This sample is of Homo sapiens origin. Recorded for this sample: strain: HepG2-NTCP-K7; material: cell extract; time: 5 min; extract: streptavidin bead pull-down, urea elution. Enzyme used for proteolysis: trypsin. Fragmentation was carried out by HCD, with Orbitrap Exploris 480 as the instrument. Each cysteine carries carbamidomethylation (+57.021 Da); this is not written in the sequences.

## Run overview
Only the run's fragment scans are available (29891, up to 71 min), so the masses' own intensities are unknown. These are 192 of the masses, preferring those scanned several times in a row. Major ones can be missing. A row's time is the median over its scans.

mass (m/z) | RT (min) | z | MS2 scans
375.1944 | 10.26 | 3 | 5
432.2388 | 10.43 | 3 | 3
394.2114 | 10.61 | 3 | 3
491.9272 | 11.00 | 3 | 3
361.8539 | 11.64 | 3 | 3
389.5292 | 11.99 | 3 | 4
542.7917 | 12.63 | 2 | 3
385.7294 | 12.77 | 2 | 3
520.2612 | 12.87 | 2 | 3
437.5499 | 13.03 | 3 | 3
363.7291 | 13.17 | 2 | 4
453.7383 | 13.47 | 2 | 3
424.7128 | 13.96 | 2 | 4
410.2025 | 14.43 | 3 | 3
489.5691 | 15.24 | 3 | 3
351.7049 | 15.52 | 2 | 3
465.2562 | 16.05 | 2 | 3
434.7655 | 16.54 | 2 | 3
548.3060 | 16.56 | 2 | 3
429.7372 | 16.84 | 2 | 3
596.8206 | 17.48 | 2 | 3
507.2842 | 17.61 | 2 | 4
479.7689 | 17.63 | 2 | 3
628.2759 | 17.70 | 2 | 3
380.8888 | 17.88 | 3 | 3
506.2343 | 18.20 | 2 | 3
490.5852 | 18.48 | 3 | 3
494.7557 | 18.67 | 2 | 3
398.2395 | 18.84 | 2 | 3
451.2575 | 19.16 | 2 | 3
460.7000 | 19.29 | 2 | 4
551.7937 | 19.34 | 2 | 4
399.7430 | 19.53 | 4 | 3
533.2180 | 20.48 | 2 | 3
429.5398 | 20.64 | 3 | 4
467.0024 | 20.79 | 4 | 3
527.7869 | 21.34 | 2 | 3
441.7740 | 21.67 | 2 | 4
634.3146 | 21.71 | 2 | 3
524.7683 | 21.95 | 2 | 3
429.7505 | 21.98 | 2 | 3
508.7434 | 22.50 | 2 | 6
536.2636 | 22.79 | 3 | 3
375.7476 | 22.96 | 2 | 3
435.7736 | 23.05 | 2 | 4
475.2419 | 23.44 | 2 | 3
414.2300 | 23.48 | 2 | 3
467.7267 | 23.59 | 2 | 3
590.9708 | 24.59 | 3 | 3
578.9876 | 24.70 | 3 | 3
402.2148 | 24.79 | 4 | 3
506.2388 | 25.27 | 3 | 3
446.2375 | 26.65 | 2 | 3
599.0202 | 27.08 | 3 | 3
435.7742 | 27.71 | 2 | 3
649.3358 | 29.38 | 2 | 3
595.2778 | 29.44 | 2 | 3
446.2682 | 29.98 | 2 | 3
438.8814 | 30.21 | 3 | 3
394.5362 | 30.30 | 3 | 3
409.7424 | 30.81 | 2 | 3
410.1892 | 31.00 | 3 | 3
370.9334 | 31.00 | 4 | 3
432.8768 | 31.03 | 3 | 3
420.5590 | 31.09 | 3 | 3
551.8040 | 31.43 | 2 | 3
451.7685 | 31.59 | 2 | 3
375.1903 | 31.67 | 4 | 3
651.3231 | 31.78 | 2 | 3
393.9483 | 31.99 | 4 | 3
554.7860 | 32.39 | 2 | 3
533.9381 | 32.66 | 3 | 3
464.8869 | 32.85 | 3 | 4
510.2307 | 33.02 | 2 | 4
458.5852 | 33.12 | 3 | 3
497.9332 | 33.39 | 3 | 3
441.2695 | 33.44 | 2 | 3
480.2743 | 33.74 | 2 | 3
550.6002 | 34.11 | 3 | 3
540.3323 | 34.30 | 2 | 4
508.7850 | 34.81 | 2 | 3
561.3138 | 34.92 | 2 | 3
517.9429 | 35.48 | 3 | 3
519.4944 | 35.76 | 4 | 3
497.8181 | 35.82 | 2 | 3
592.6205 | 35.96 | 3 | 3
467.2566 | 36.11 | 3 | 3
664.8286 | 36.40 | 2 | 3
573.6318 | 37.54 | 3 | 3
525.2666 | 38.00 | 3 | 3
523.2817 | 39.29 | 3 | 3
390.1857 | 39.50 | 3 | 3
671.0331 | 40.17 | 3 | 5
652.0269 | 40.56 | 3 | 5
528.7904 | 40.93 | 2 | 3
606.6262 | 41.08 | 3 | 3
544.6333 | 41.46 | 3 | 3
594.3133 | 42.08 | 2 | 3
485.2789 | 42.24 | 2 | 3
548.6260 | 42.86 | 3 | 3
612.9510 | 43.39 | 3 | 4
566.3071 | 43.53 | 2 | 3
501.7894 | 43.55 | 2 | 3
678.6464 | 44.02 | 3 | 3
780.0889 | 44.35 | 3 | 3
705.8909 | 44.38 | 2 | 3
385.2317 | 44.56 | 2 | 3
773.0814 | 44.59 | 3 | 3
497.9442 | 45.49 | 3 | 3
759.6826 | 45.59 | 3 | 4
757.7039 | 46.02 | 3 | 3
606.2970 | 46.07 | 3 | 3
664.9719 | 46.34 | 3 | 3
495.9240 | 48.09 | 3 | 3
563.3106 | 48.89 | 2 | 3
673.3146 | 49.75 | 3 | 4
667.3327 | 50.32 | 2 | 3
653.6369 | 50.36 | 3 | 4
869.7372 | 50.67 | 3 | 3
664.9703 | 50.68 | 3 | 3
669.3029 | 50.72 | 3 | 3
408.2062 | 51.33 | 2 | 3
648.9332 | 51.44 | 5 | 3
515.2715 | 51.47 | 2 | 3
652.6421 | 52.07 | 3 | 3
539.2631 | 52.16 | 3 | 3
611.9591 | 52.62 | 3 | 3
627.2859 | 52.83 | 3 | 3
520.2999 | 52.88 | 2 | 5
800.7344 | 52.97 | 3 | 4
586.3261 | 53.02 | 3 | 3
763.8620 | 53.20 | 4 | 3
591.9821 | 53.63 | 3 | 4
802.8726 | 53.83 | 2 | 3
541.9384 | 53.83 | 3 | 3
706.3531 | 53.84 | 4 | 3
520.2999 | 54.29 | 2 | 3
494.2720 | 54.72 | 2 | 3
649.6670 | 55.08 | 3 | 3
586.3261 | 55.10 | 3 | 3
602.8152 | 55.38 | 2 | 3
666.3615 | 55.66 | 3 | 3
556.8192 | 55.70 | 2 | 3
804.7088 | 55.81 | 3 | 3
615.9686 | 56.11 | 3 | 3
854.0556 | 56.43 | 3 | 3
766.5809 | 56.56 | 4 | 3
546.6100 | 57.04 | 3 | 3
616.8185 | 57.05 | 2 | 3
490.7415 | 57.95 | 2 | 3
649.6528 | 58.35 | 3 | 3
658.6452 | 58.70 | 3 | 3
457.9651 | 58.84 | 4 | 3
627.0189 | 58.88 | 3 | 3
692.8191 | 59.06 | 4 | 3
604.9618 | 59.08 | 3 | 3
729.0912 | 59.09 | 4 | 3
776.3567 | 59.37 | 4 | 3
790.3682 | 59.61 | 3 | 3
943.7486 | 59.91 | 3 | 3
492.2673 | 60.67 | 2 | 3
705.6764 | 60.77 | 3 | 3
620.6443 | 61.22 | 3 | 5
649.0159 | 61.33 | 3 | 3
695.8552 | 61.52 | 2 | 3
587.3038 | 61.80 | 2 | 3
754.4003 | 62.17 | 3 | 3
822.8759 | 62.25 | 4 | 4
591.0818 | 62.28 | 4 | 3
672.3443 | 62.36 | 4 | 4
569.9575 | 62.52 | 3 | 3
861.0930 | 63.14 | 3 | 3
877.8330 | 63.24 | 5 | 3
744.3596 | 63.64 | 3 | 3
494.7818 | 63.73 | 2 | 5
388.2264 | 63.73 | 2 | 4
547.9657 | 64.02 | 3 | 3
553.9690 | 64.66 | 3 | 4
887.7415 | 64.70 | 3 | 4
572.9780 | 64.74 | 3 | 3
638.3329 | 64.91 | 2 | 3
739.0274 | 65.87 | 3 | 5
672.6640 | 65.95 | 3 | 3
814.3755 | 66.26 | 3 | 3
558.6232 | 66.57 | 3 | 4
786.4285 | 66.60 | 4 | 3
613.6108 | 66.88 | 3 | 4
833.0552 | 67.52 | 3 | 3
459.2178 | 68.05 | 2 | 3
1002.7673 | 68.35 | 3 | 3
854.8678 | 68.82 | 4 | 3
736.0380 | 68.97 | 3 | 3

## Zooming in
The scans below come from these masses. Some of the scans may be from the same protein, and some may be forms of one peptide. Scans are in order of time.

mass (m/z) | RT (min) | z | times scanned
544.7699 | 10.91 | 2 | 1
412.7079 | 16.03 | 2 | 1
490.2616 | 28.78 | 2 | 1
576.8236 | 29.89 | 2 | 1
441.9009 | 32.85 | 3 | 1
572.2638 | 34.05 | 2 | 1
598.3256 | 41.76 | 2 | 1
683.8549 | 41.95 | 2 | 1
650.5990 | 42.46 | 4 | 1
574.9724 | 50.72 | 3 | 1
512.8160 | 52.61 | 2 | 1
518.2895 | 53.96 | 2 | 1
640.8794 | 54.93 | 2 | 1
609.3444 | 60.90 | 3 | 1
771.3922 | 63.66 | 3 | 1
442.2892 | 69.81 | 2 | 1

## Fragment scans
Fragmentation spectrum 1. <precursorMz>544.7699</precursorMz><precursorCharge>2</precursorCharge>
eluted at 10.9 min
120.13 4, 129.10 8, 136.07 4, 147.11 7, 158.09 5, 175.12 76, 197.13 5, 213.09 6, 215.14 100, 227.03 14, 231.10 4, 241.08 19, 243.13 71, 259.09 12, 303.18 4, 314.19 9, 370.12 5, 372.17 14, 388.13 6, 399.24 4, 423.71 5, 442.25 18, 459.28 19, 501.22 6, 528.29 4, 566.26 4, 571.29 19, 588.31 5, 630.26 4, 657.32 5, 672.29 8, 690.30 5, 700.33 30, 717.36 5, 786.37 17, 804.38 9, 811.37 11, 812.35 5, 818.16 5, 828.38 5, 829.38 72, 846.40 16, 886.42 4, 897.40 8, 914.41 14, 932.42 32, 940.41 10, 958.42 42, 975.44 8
Labelled peaks: y1-NH3 (158.09), y1 (175.12), a2 (215.14), internal EE-CO (231.10), internal EE-H2O (241.08), b2 (243.13), internal EE (259.09), y3 (303.18), internal EEE-H2O (370.12), b3 (372.17), internal EEE (388.13), y7^2 (423.71), y4-NH3 (442.25), y4 (459.28), b4 (501.22), y5-NH3 (571.29), y5 (588.31), b5 (630.26), y6-NH3 (700.33), y6 (717.36), b6 (786.37), y7-H2O (828.38), y7-NH3 (829.38), y7 (846.40), a8 (886.42), b8-NH3 (897.40), b8 (914.41)
Peptide matches:
  ELEEERAGR	leaning
  LEEEERAGR	doubtful
The peaks leave doubt about the order of one residue pair.

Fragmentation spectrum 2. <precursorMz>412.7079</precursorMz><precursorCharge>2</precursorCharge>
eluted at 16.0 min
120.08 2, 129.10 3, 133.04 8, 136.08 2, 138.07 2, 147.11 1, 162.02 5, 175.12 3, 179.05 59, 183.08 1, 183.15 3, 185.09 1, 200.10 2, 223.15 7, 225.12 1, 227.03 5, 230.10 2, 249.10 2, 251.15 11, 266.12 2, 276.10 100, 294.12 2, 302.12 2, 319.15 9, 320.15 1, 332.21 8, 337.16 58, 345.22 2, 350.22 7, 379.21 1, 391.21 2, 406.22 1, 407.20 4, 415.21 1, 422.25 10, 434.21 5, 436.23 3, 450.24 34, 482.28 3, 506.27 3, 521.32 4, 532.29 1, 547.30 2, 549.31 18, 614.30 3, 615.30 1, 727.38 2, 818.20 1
Labelled peaks: -
Peptide matches: unidentified

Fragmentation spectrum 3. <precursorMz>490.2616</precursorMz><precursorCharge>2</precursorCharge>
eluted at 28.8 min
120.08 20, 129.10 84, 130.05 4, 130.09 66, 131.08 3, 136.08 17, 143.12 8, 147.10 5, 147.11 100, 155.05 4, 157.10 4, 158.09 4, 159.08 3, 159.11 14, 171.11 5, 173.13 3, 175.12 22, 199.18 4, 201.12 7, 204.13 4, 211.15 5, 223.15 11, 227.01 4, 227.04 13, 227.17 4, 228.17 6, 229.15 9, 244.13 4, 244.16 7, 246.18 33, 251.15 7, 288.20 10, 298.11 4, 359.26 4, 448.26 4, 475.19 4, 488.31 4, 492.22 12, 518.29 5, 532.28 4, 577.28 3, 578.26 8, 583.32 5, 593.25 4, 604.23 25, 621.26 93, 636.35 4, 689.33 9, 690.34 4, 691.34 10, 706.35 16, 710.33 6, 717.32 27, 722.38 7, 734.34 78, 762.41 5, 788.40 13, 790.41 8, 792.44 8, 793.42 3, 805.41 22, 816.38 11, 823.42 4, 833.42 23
Labelled peaks: y1-H2O (129.10), y1-NH3 (130.09), y1 (147.11), y2-H2O (228.17), y2-NH3 (229.15), y2 (246.18), y3 (359.26), b4-NH3 (475.19), y4 (488.31), b4 (492.22), b5-NH3 (604.23), b5 (621.26), a6 (706.35), b6-NH3 (717.32), y6 (722.38), b6 (734.34), a7 (805.41), b7-NH3 (816.38), b7 (833.42)
Peptide matches:
  KESM(ox)ELVK	confident

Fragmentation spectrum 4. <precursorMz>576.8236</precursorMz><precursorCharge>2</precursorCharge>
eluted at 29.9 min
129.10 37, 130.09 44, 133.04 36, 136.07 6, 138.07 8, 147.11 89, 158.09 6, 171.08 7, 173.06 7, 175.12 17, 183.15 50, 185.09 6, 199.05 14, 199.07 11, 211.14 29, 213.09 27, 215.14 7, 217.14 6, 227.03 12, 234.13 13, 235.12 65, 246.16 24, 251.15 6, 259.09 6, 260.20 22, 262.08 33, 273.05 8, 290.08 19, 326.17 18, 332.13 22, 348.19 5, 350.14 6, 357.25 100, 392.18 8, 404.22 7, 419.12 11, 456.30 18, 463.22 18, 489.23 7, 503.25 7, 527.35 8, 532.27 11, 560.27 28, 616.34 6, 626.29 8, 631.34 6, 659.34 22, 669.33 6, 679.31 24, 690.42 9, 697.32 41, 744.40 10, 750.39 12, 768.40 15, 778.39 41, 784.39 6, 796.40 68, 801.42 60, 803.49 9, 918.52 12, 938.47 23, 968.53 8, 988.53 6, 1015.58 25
Labelled peaks: y1-H2O (129.10), y1-NH3 (130.09), Y immonium (136.07), y1 (147.11), internal PI-CO (183.15), internal PD-CO (185.09), internal PI (211.14), internal PD (213.09), b2 (235.12), y2 (260.20), internal PDI (326.17), b3-H2O (332.13), internal IYA (348.19), b3 (350.14), y3 (357.25), internal DIY (392.18), b4 (463.22), internal PDIY (489.23), y5 (527.35), internal PDIYA (560.27), b5 (626.29), internal PDIYAV (659.34), a6 (669.33), b6-H2O (679.31), y6 (690.42), b6 (697.32), a7 (768.40), b7-H2O (778.39), b7 (796.40), y7 (803.49), y8 (918.52), b9-H2O (988.53), y9 (1015.58)
Peptide matches:
  HPDIYAVPIK	confident
Looks chimeric with: CEELSGLHGQLQEAR, charge 3, m/z 576.28; its peaks: y1 (175.12), y2 (246.16), b2 (290.08), b3 (419.12), y4 (503.25), y5 (616.34), y6 (744.40), y7 (801.42), y8 (938.47)

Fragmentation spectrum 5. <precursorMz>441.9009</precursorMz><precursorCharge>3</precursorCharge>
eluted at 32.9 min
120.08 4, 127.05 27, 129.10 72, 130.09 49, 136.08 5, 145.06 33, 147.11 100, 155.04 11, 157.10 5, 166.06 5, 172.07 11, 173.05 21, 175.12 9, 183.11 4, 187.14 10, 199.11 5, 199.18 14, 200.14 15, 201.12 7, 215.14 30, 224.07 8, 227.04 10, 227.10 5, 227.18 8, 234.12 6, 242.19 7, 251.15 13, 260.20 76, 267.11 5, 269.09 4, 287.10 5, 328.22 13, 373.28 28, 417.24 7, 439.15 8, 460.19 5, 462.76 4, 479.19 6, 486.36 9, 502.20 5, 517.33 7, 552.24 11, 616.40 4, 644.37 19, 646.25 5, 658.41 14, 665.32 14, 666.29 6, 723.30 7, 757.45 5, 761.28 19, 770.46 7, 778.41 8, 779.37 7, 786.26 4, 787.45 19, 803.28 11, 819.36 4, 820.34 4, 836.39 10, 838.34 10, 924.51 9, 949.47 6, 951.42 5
Labelled peaks: y1-H2O (129.10), y1-NH3 (130.09), a2 (145.06), y1 (147.11), b2-H2O (155.04), internal GN (172.07), b2 (173.05), y3^2 (187.14), internal II-CO (199.18), internal II (227.18), y2-H2O (242.19), internal LH (251.15), y2 (260.20), internal HE (267.11), b3-H2O (269.09), b3 (287.10), y3 (373.28), internal HEGD (439.15), y8^2 (462.76), y4 (486.36), y6 (658.41), b6 (666.29), b7 (723.30), y7 (787.45), b8 (838.34), y8 (924.51), b9 (951.42)
Peptide matches:
  DGNLHEGDIILK	confident

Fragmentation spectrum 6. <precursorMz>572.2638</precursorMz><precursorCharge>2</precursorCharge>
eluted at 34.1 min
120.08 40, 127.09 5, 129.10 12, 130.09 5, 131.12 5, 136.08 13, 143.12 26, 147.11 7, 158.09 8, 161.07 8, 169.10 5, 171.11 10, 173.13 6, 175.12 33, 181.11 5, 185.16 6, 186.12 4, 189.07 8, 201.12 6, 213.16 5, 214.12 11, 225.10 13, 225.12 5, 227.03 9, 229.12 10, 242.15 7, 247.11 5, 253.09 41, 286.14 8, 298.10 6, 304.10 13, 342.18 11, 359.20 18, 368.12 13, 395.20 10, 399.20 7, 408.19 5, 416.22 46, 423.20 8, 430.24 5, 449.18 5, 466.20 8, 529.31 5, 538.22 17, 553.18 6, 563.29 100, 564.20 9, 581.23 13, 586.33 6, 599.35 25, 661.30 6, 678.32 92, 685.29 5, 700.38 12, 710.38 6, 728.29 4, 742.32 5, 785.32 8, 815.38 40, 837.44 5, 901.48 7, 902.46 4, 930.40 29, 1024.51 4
Labelled peaks: F immonium (120.08), y1-NH3 (158.09), y1 (175.12), a2 (186.12), internal LD-CO (201.12), b2 (214.12), internal DH-CO (225.10), internal LD (229.12), internal DH (253.09), y3-NH3 (342.18), y3 (359.20), internal DHD (368.12), y4-NH3 (399.20), y7^2 (408.19), y4 (416.22), b4 (466.20), y5 (563.29), b5 (581.23), y6 (678.32), b6 (728.29), b7 (785.32), y7 (815.38), y8 (930.40)
Peptide matches:
  (carb)-GLDHDFGPSR	fairly confident

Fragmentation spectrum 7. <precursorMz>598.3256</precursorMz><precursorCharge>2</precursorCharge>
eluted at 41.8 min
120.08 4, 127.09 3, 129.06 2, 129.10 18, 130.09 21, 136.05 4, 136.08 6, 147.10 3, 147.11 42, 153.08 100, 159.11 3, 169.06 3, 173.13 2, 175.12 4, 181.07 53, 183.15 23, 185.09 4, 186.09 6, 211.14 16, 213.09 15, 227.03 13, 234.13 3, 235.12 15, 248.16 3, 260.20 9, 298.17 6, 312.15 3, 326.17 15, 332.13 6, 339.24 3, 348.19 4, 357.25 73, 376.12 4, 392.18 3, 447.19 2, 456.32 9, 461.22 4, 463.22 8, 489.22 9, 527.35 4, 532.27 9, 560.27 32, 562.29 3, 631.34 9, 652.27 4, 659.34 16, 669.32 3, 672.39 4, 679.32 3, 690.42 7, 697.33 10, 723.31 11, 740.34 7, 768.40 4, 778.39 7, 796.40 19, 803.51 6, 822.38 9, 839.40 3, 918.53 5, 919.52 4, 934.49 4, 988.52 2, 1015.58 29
Compared with scan 4, the neutral mass is about 43.00 Da heavier. The peaks in common include that scan's y1, y2, y3, y5, y6, y7, y8 and y9. Shifted by that mass: that scan's b6 to 740.34, b7 to 839.40.
Labelled peaks: y1-H2O (129.10), y1-NH3 (130.09), Y immonium (136.08), y1 (147.11), a1 (153.08), b1 (181.07), internal PI-CO (183.15), internal PD-CO (185.09), internal PI (211.14), internal PD (213.09), y2 (260.20), internal PDI (326.17), y3-H2O (339.24), internal IYA (348.19), y3 (357.25), internal DIY (392.18), y4 (456.32), y5 (527.35), internal PDIYA (560.27), internal PDIYAV (659.34), y6 (690.42), b6 (740.34), y7 (803.51), b7 (839.40), y8 (918.53), y9 (1015.58)
Peptide matches:
  (carb)-HPDIYAVPIK	fairly confident

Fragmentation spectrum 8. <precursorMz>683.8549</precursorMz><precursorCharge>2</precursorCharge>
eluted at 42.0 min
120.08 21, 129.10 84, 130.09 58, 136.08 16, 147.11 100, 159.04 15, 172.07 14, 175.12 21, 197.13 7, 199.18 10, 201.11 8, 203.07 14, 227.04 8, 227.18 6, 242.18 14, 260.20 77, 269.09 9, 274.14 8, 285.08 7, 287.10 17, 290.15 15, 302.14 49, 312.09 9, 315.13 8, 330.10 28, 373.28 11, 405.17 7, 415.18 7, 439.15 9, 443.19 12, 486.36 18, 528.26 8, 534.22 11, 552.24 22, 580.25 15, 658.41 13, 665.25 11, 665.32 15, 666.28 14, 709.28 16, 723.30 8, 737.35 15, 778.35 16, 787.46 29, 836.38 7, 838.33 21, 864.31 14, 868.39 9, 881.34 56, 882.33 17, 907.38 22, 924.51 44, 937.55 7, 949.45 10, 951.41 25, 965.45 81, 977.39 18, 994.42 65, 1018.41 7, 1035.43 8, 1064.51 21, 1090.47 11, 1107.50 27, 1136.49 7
Against scan 5, the neutral mass is about 43.01 Da heavier. Shared peaks include that scan's y1, y2, y3, y4, y6, y7 and y8. Shifted by that mass: scan 5's b3 to 330.10, b8 to 881.34, b9 to 994.42.
Labelled peaks: y1-H2O (129.10), y1-NH3 (130.09), y1 (147.11), b1 (159.04), internal GN (172.07), internal II-CO (199.18), internal II (227.18), y2-H2O (242.18), y2 (260.20), b3-H2O (312.09), b3 (330.10), y3 (373.28), internal EGDI (415.18), internal HEGD (439.15), b4 (443.19), y4 (486.36), b5 (580.25), y6 (658.41), b6 (709.28), y7 (787.46), b8-NH3 (864.31), b8 (881.34), y8 (924.51), b9-NH3 (977.39), b9 (994.42), b10-NH3 (1090.47), b10 (1107.50)
Peptide matches:
  (carb)-DGNLHEGDIILK	leaning

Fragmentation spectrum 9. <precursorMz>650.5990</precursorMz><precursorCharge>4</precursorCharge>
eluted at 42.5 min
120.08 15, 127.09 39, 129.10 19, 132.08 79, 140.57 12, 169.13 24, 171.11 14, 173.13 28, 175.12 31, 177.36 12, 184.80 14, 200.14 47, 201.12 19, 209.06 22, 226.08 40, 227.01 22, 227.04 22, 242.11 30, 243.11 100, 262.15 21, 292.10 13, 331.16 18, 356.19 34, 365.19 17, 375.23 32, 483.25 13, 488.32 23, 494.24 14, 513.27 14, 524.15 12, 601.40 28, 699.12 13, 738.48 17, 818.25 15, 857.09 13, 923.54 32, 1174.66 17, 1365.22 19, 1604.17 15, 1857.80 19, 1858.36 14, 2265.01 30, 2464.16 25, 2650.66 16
Labelled peaks: y1 (175.12), b2-NH3 (226.08), internal GPS (242.11), b2 (243.11), y2 (262.15), internal STAA (331.16), b3 (356.19), y3 (375.23), internal PSGLQ (483.25), y4 (488.32), y5 (601.40), y8 (923.54), y10 (1174.66)
Peptide matches:
  NQLSTAASLGPSGLQNHGQHLILSR	fairly confident

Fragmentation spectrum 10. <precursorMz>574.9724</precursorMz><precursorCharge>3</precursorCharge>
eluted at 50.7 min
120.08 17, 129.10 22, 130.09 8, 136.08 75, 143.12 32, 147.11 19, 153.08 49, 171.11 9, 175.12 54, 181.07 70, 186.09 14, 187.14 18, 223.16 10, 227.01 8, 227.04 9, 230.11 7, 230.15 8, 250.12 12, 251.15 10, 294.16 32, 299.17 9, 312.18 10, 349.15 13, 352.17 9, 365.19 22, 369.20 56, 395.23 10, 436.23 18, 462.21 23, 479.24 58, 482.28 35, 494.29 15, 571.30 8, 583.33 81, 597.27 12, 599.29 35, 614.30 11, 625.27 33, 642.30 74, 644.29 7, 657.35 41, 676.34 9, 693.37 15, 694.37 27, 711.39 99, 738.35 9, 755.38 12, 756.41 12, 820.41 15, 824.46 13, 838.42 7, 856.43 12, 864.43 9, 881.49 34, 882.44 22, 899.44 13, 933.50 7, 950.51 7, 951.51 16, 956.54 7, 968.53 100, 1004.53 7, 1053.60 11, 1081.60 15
Labelled peaks: Y immonium (136.08), internal GI-CO (143.12), a1 (153.08), internal GI (171.11), y1 (175.12), b1 (181.07), internal AN (186.09), internal QT (230.11), b2 (294.16), internal IAN (299.17), y2 (312.18), internal ANY (349.15), y3-NH3 (352.17), b3 (365.19), y3 (369.20), b4-NH3 (462.21), b4 (479.24), y4 (482.28), y5 (583.33), a5 (614.30), b5-NH3 (625.27), b5 (642.30), y6-H2O (693.37), y6-NH3 (694.37), y6 (711.39), b6-NH3 (738.35), b6 (755.38), y8 (881.49), b8 (899.44), y9-H2O (950.51), y9-NH3 (951.51), y9 (968.53), y10 (1081.60)
Peptide matches:
  (carb)-HIANYISGIQTIGHR	fairly confident

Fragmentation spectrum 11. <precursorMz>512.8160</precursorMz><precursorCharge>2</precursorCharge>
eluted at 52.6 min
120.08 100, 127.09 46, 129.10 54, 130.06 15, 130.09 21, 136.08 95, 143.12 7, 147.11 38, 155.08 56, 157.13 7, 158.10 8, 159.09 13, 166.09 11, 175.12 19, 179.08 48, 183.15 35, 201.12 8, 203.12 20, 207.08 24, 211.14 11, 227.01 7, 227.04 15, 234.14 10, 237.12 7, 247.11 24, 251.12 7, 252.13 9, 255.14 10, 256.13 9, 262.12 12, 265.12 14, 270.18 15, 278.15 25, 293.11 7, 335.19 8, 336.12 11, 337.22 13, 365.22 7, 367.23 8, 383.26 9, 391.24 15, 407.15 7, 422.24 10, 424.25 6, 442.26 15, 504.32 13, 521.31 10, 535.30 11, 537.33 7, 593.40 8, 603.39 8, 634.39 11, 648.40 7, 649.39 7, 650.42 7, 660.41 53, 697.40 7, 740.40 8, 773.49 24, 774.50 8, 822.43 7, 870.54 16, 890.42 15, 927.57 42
Labelled peaks: a2 (127.09), y1-H2O (129.10), y1-NH3 (130.09), y1 (147.11), b2 (155.08), b3 (252.13), internal IGV (270.18), y2 (278.15), a4 (337.22), b4 (365.22), internal PIGV (367.23), internal IGVL (383.26), y3 (391.24), b5 (422.24), y4 (504.32), b6 (521.31), internal PIGVLL (593.40), y5 (603.39), b7 (634.39), y6 (660.41), y7 (773.49), y8 (870.54), y9 (927.57)
Peptide matches:
  PGPIGVLLMK	confident

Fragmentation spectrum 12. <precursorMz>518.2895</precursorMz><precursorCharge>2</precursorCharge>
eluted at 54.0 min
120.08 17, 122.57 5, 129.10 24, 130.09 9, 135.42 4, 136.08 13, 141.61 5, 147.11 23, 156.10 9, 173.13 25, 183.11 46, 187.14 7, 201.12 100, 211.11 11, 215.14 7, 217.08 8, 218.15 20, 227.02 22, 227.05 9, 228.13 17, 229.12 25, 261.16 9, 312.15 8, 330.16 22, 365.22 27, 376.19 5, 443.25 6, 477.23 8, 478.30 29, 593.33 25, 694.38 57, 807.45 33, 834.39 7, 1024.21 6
Labelled peaks: F immonium (120.08), y1-H2O (129.10), y1-NH3 (130.09), y1 (147.11), internal LT-CO (187.14), a2 (201.12), b2-H2O (211.11), internal LT (215.14), internal TD (217.08), y2 (218.15), b2 (229.12), internal IF (261.16), internal LTD-H2O (312.15), internal LTD (330.16), y3 (365.22), internal DIF (376.19), b4 (443.25), internal TDIF (477.23), y4 (478.30), y5 (593.33), y6 (694.38), y7 (807.45)
Peptide matches:
  EVLTDIFAK	confident

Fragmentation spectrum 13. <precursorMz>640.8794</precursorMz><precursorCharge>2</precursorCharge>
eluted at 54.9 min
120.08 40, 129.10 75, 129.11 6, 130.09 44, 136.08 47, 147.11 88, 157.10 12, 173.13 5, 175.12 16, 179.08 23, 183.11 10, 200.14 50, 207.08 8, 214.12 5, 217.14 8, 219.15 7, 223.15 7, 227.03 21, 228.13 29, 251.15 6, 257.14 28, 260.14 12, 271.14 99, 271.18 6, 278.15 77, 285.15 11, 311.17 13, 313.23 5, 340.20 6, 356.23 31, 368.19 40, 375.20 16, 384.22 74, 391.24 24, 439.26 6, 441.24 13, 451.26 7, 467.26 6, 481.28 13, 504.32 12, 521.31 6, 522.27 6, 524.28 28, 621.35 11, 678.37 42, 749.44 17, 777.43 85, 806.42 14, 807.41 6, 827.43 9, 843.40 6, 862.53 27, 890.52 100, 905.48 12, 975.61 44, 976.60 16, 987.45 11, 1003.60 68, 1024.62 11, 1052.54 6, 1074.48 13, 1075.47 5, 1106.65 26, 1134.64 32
Labelled peaks: y1-H2O (129.10), R immonium (129.11), y1-NH3 (130.09), y1 (147.11), b2 (257.14), y2-H2O (260.14), y2 (278.15), y3 (391.24), y4 (504.32), internal PGPIGV (521.31), b6 (621.35), b7 (678.37), a8 (749.44), b8 (777.43), a9 (862.53), b9 (890.52), a10 (975.61), b10 (1003.60), y10 (1024.62), a11 (1106.65), b11 (1134.64)
Peptide matches:
  (carb)-GRPGPIGVLLMK	tentative

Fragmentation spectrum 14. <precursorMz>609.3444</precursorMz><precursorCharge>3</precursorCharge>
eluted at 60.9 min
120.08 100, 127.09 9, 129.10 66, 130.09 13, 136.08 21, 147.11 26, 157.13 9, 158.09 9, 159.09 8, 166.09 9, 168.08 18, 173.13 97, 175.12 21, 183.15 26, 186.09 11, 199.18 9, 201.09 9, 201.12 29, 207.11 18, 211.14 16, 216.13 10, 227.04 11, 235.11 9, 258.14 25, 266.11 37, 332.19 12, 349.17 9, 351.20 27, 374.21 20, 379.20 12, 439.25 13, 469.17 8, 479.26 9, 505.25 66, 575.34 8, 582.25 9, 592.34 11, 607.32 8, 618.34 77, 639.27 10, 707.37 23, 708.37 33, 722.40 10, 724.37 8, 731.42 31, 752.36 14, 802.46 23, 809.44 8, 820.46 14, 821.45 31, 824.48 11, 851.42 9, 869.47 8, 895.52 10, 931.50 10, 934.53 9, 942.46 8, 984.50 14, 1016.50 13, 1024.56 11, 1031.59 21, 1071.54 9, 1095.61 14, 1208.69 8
Labelled peaks: y1-NH3 (158.09), y1 (175.12), b2 (216.13), y3 (374.21), internal PILD (439.25), y4 (505.25), y5 (618.34), y6 (731.42), y7 (802.46), b8 (824.48), b9 (895.52), y8 (931.50), b10 (1024.56), b11 (1095.61), b12 (1208.69)
Peptide matches:
  SKPILDLGAEALIMQAR	confident

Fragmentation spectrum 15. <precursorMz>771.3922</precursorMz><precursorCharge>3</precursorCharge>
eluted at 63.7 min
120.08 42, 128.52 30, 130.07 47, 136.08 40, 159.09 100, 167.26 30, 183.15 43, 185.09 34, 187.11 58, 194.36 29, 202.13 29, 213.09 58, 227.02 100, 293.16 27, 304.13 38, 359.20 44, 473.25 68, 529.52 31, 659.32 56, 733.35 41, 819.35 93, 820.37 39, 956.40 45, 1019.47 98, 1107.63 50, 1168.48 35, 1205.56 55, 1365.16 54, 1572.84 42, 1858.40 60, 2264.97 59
Labelled peaks: W immonium (159.09), y3 (359.20), y4 (473.25), y5 (659.32), y6 (819.35), y8 (1019.47), b11 (1107.63), y9 (1205.56)
Peptide matches:
  IERPGGSLSPIWSICWNPSR	fairly confident

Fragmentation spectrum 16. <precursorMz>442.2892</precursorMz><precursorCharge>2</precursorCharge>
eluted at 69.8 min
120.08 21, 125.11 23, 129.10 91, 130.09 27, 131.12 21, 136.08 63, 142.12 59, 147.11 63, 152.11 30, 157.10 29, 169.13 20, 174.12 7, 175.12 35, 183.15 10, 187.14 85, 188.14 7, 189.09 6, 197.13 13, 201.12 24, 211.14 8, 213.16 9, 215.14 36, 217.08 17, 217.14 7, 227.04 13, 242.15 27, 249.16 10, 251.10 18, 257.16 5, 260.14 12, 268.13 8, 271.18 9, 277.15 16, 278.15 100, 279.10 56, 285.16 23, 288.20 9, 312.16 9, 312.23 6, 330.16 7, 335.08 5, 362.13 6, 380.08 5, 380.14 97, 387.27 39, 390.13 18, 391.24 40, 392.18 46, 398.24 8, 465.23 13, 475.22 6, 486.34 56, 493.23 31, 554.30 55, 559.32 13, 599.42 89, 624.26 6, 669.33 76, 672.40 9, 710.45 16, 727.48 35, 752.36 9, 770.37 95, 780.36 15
Labelled peaks: a1 (129.10), b1 (157.10), y1 (175.12), a2 (257.16), b2-NH3 (268.13), y2-NH3 (271.18), b2 (285.16), y2 (288.20), internal LVV (312.23), y3 (387.27), b3 (398.24), y4 (486.34), y5 (599.42), y6-NH3 (710.45), y6 (727.48)
Peptide matches:
  (carb)-LQLVVLR	fairly confident

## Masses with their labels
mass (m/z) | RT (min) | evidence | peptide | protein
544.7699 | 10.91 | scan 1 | ELEEERAGR (uncertain) | NUMA1, if the peptide is right
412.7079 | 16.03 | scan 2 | not assigned | -
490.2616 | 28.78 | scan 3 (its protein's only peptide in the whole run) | KESM(ox)ELVK | LIFR (rests on one peptide)
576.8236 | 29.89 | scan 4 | HPDIYAVPIK | TJP2
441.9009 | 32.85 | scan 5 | DGNLHEGDIILK | TJP2
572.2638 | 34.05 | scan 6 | (carb)-GLDHDFGPSR | TJP2
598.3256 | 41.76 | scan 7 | (carb)-HPDIYAVPIK | TJP2
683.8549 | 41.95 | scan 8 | (carb)-DGNLHEGDIILK (uncertain) | TJP2, if the peptide is right
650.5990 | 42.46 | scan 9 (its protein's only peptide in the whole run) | NQLSTAASLGPSGLQNHGQHLILSR | LCOR (rests on one peptide)
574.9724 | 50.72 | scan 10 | (carb)-HIANYISGIQTIGHR | SF3B3
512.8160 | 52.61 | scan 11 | PGPIGVLLMK | TJP2
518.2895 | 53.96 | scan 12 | EVLTDIFAK | MED24
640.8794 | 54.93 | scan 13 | (carb)-GRPGPIGVLLMK (only a guess) | TJP2, if the peptide is right
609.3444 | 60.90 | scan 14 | SKPILDLGAEALIMQAR | ARMC6
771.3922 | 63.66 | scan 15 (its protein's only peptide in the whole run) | IERPGGSLSPIWSICWNPSR | IFT122 (or a close relative) (rests on one peptide)
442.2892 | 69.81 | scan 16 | (carb)-LQLVVLR | TJP2

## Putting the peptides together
- Scans 4, 5, 6, 7, 11 and 16: 5 peptides of Tight junction protein 2 (TJP2, Q9UDY2). These scans cover residues 224-233, 303-312, 341-352, 377-383 and 1114-1123 of its 1190 residues. Scans 8 and 13 may belong here too.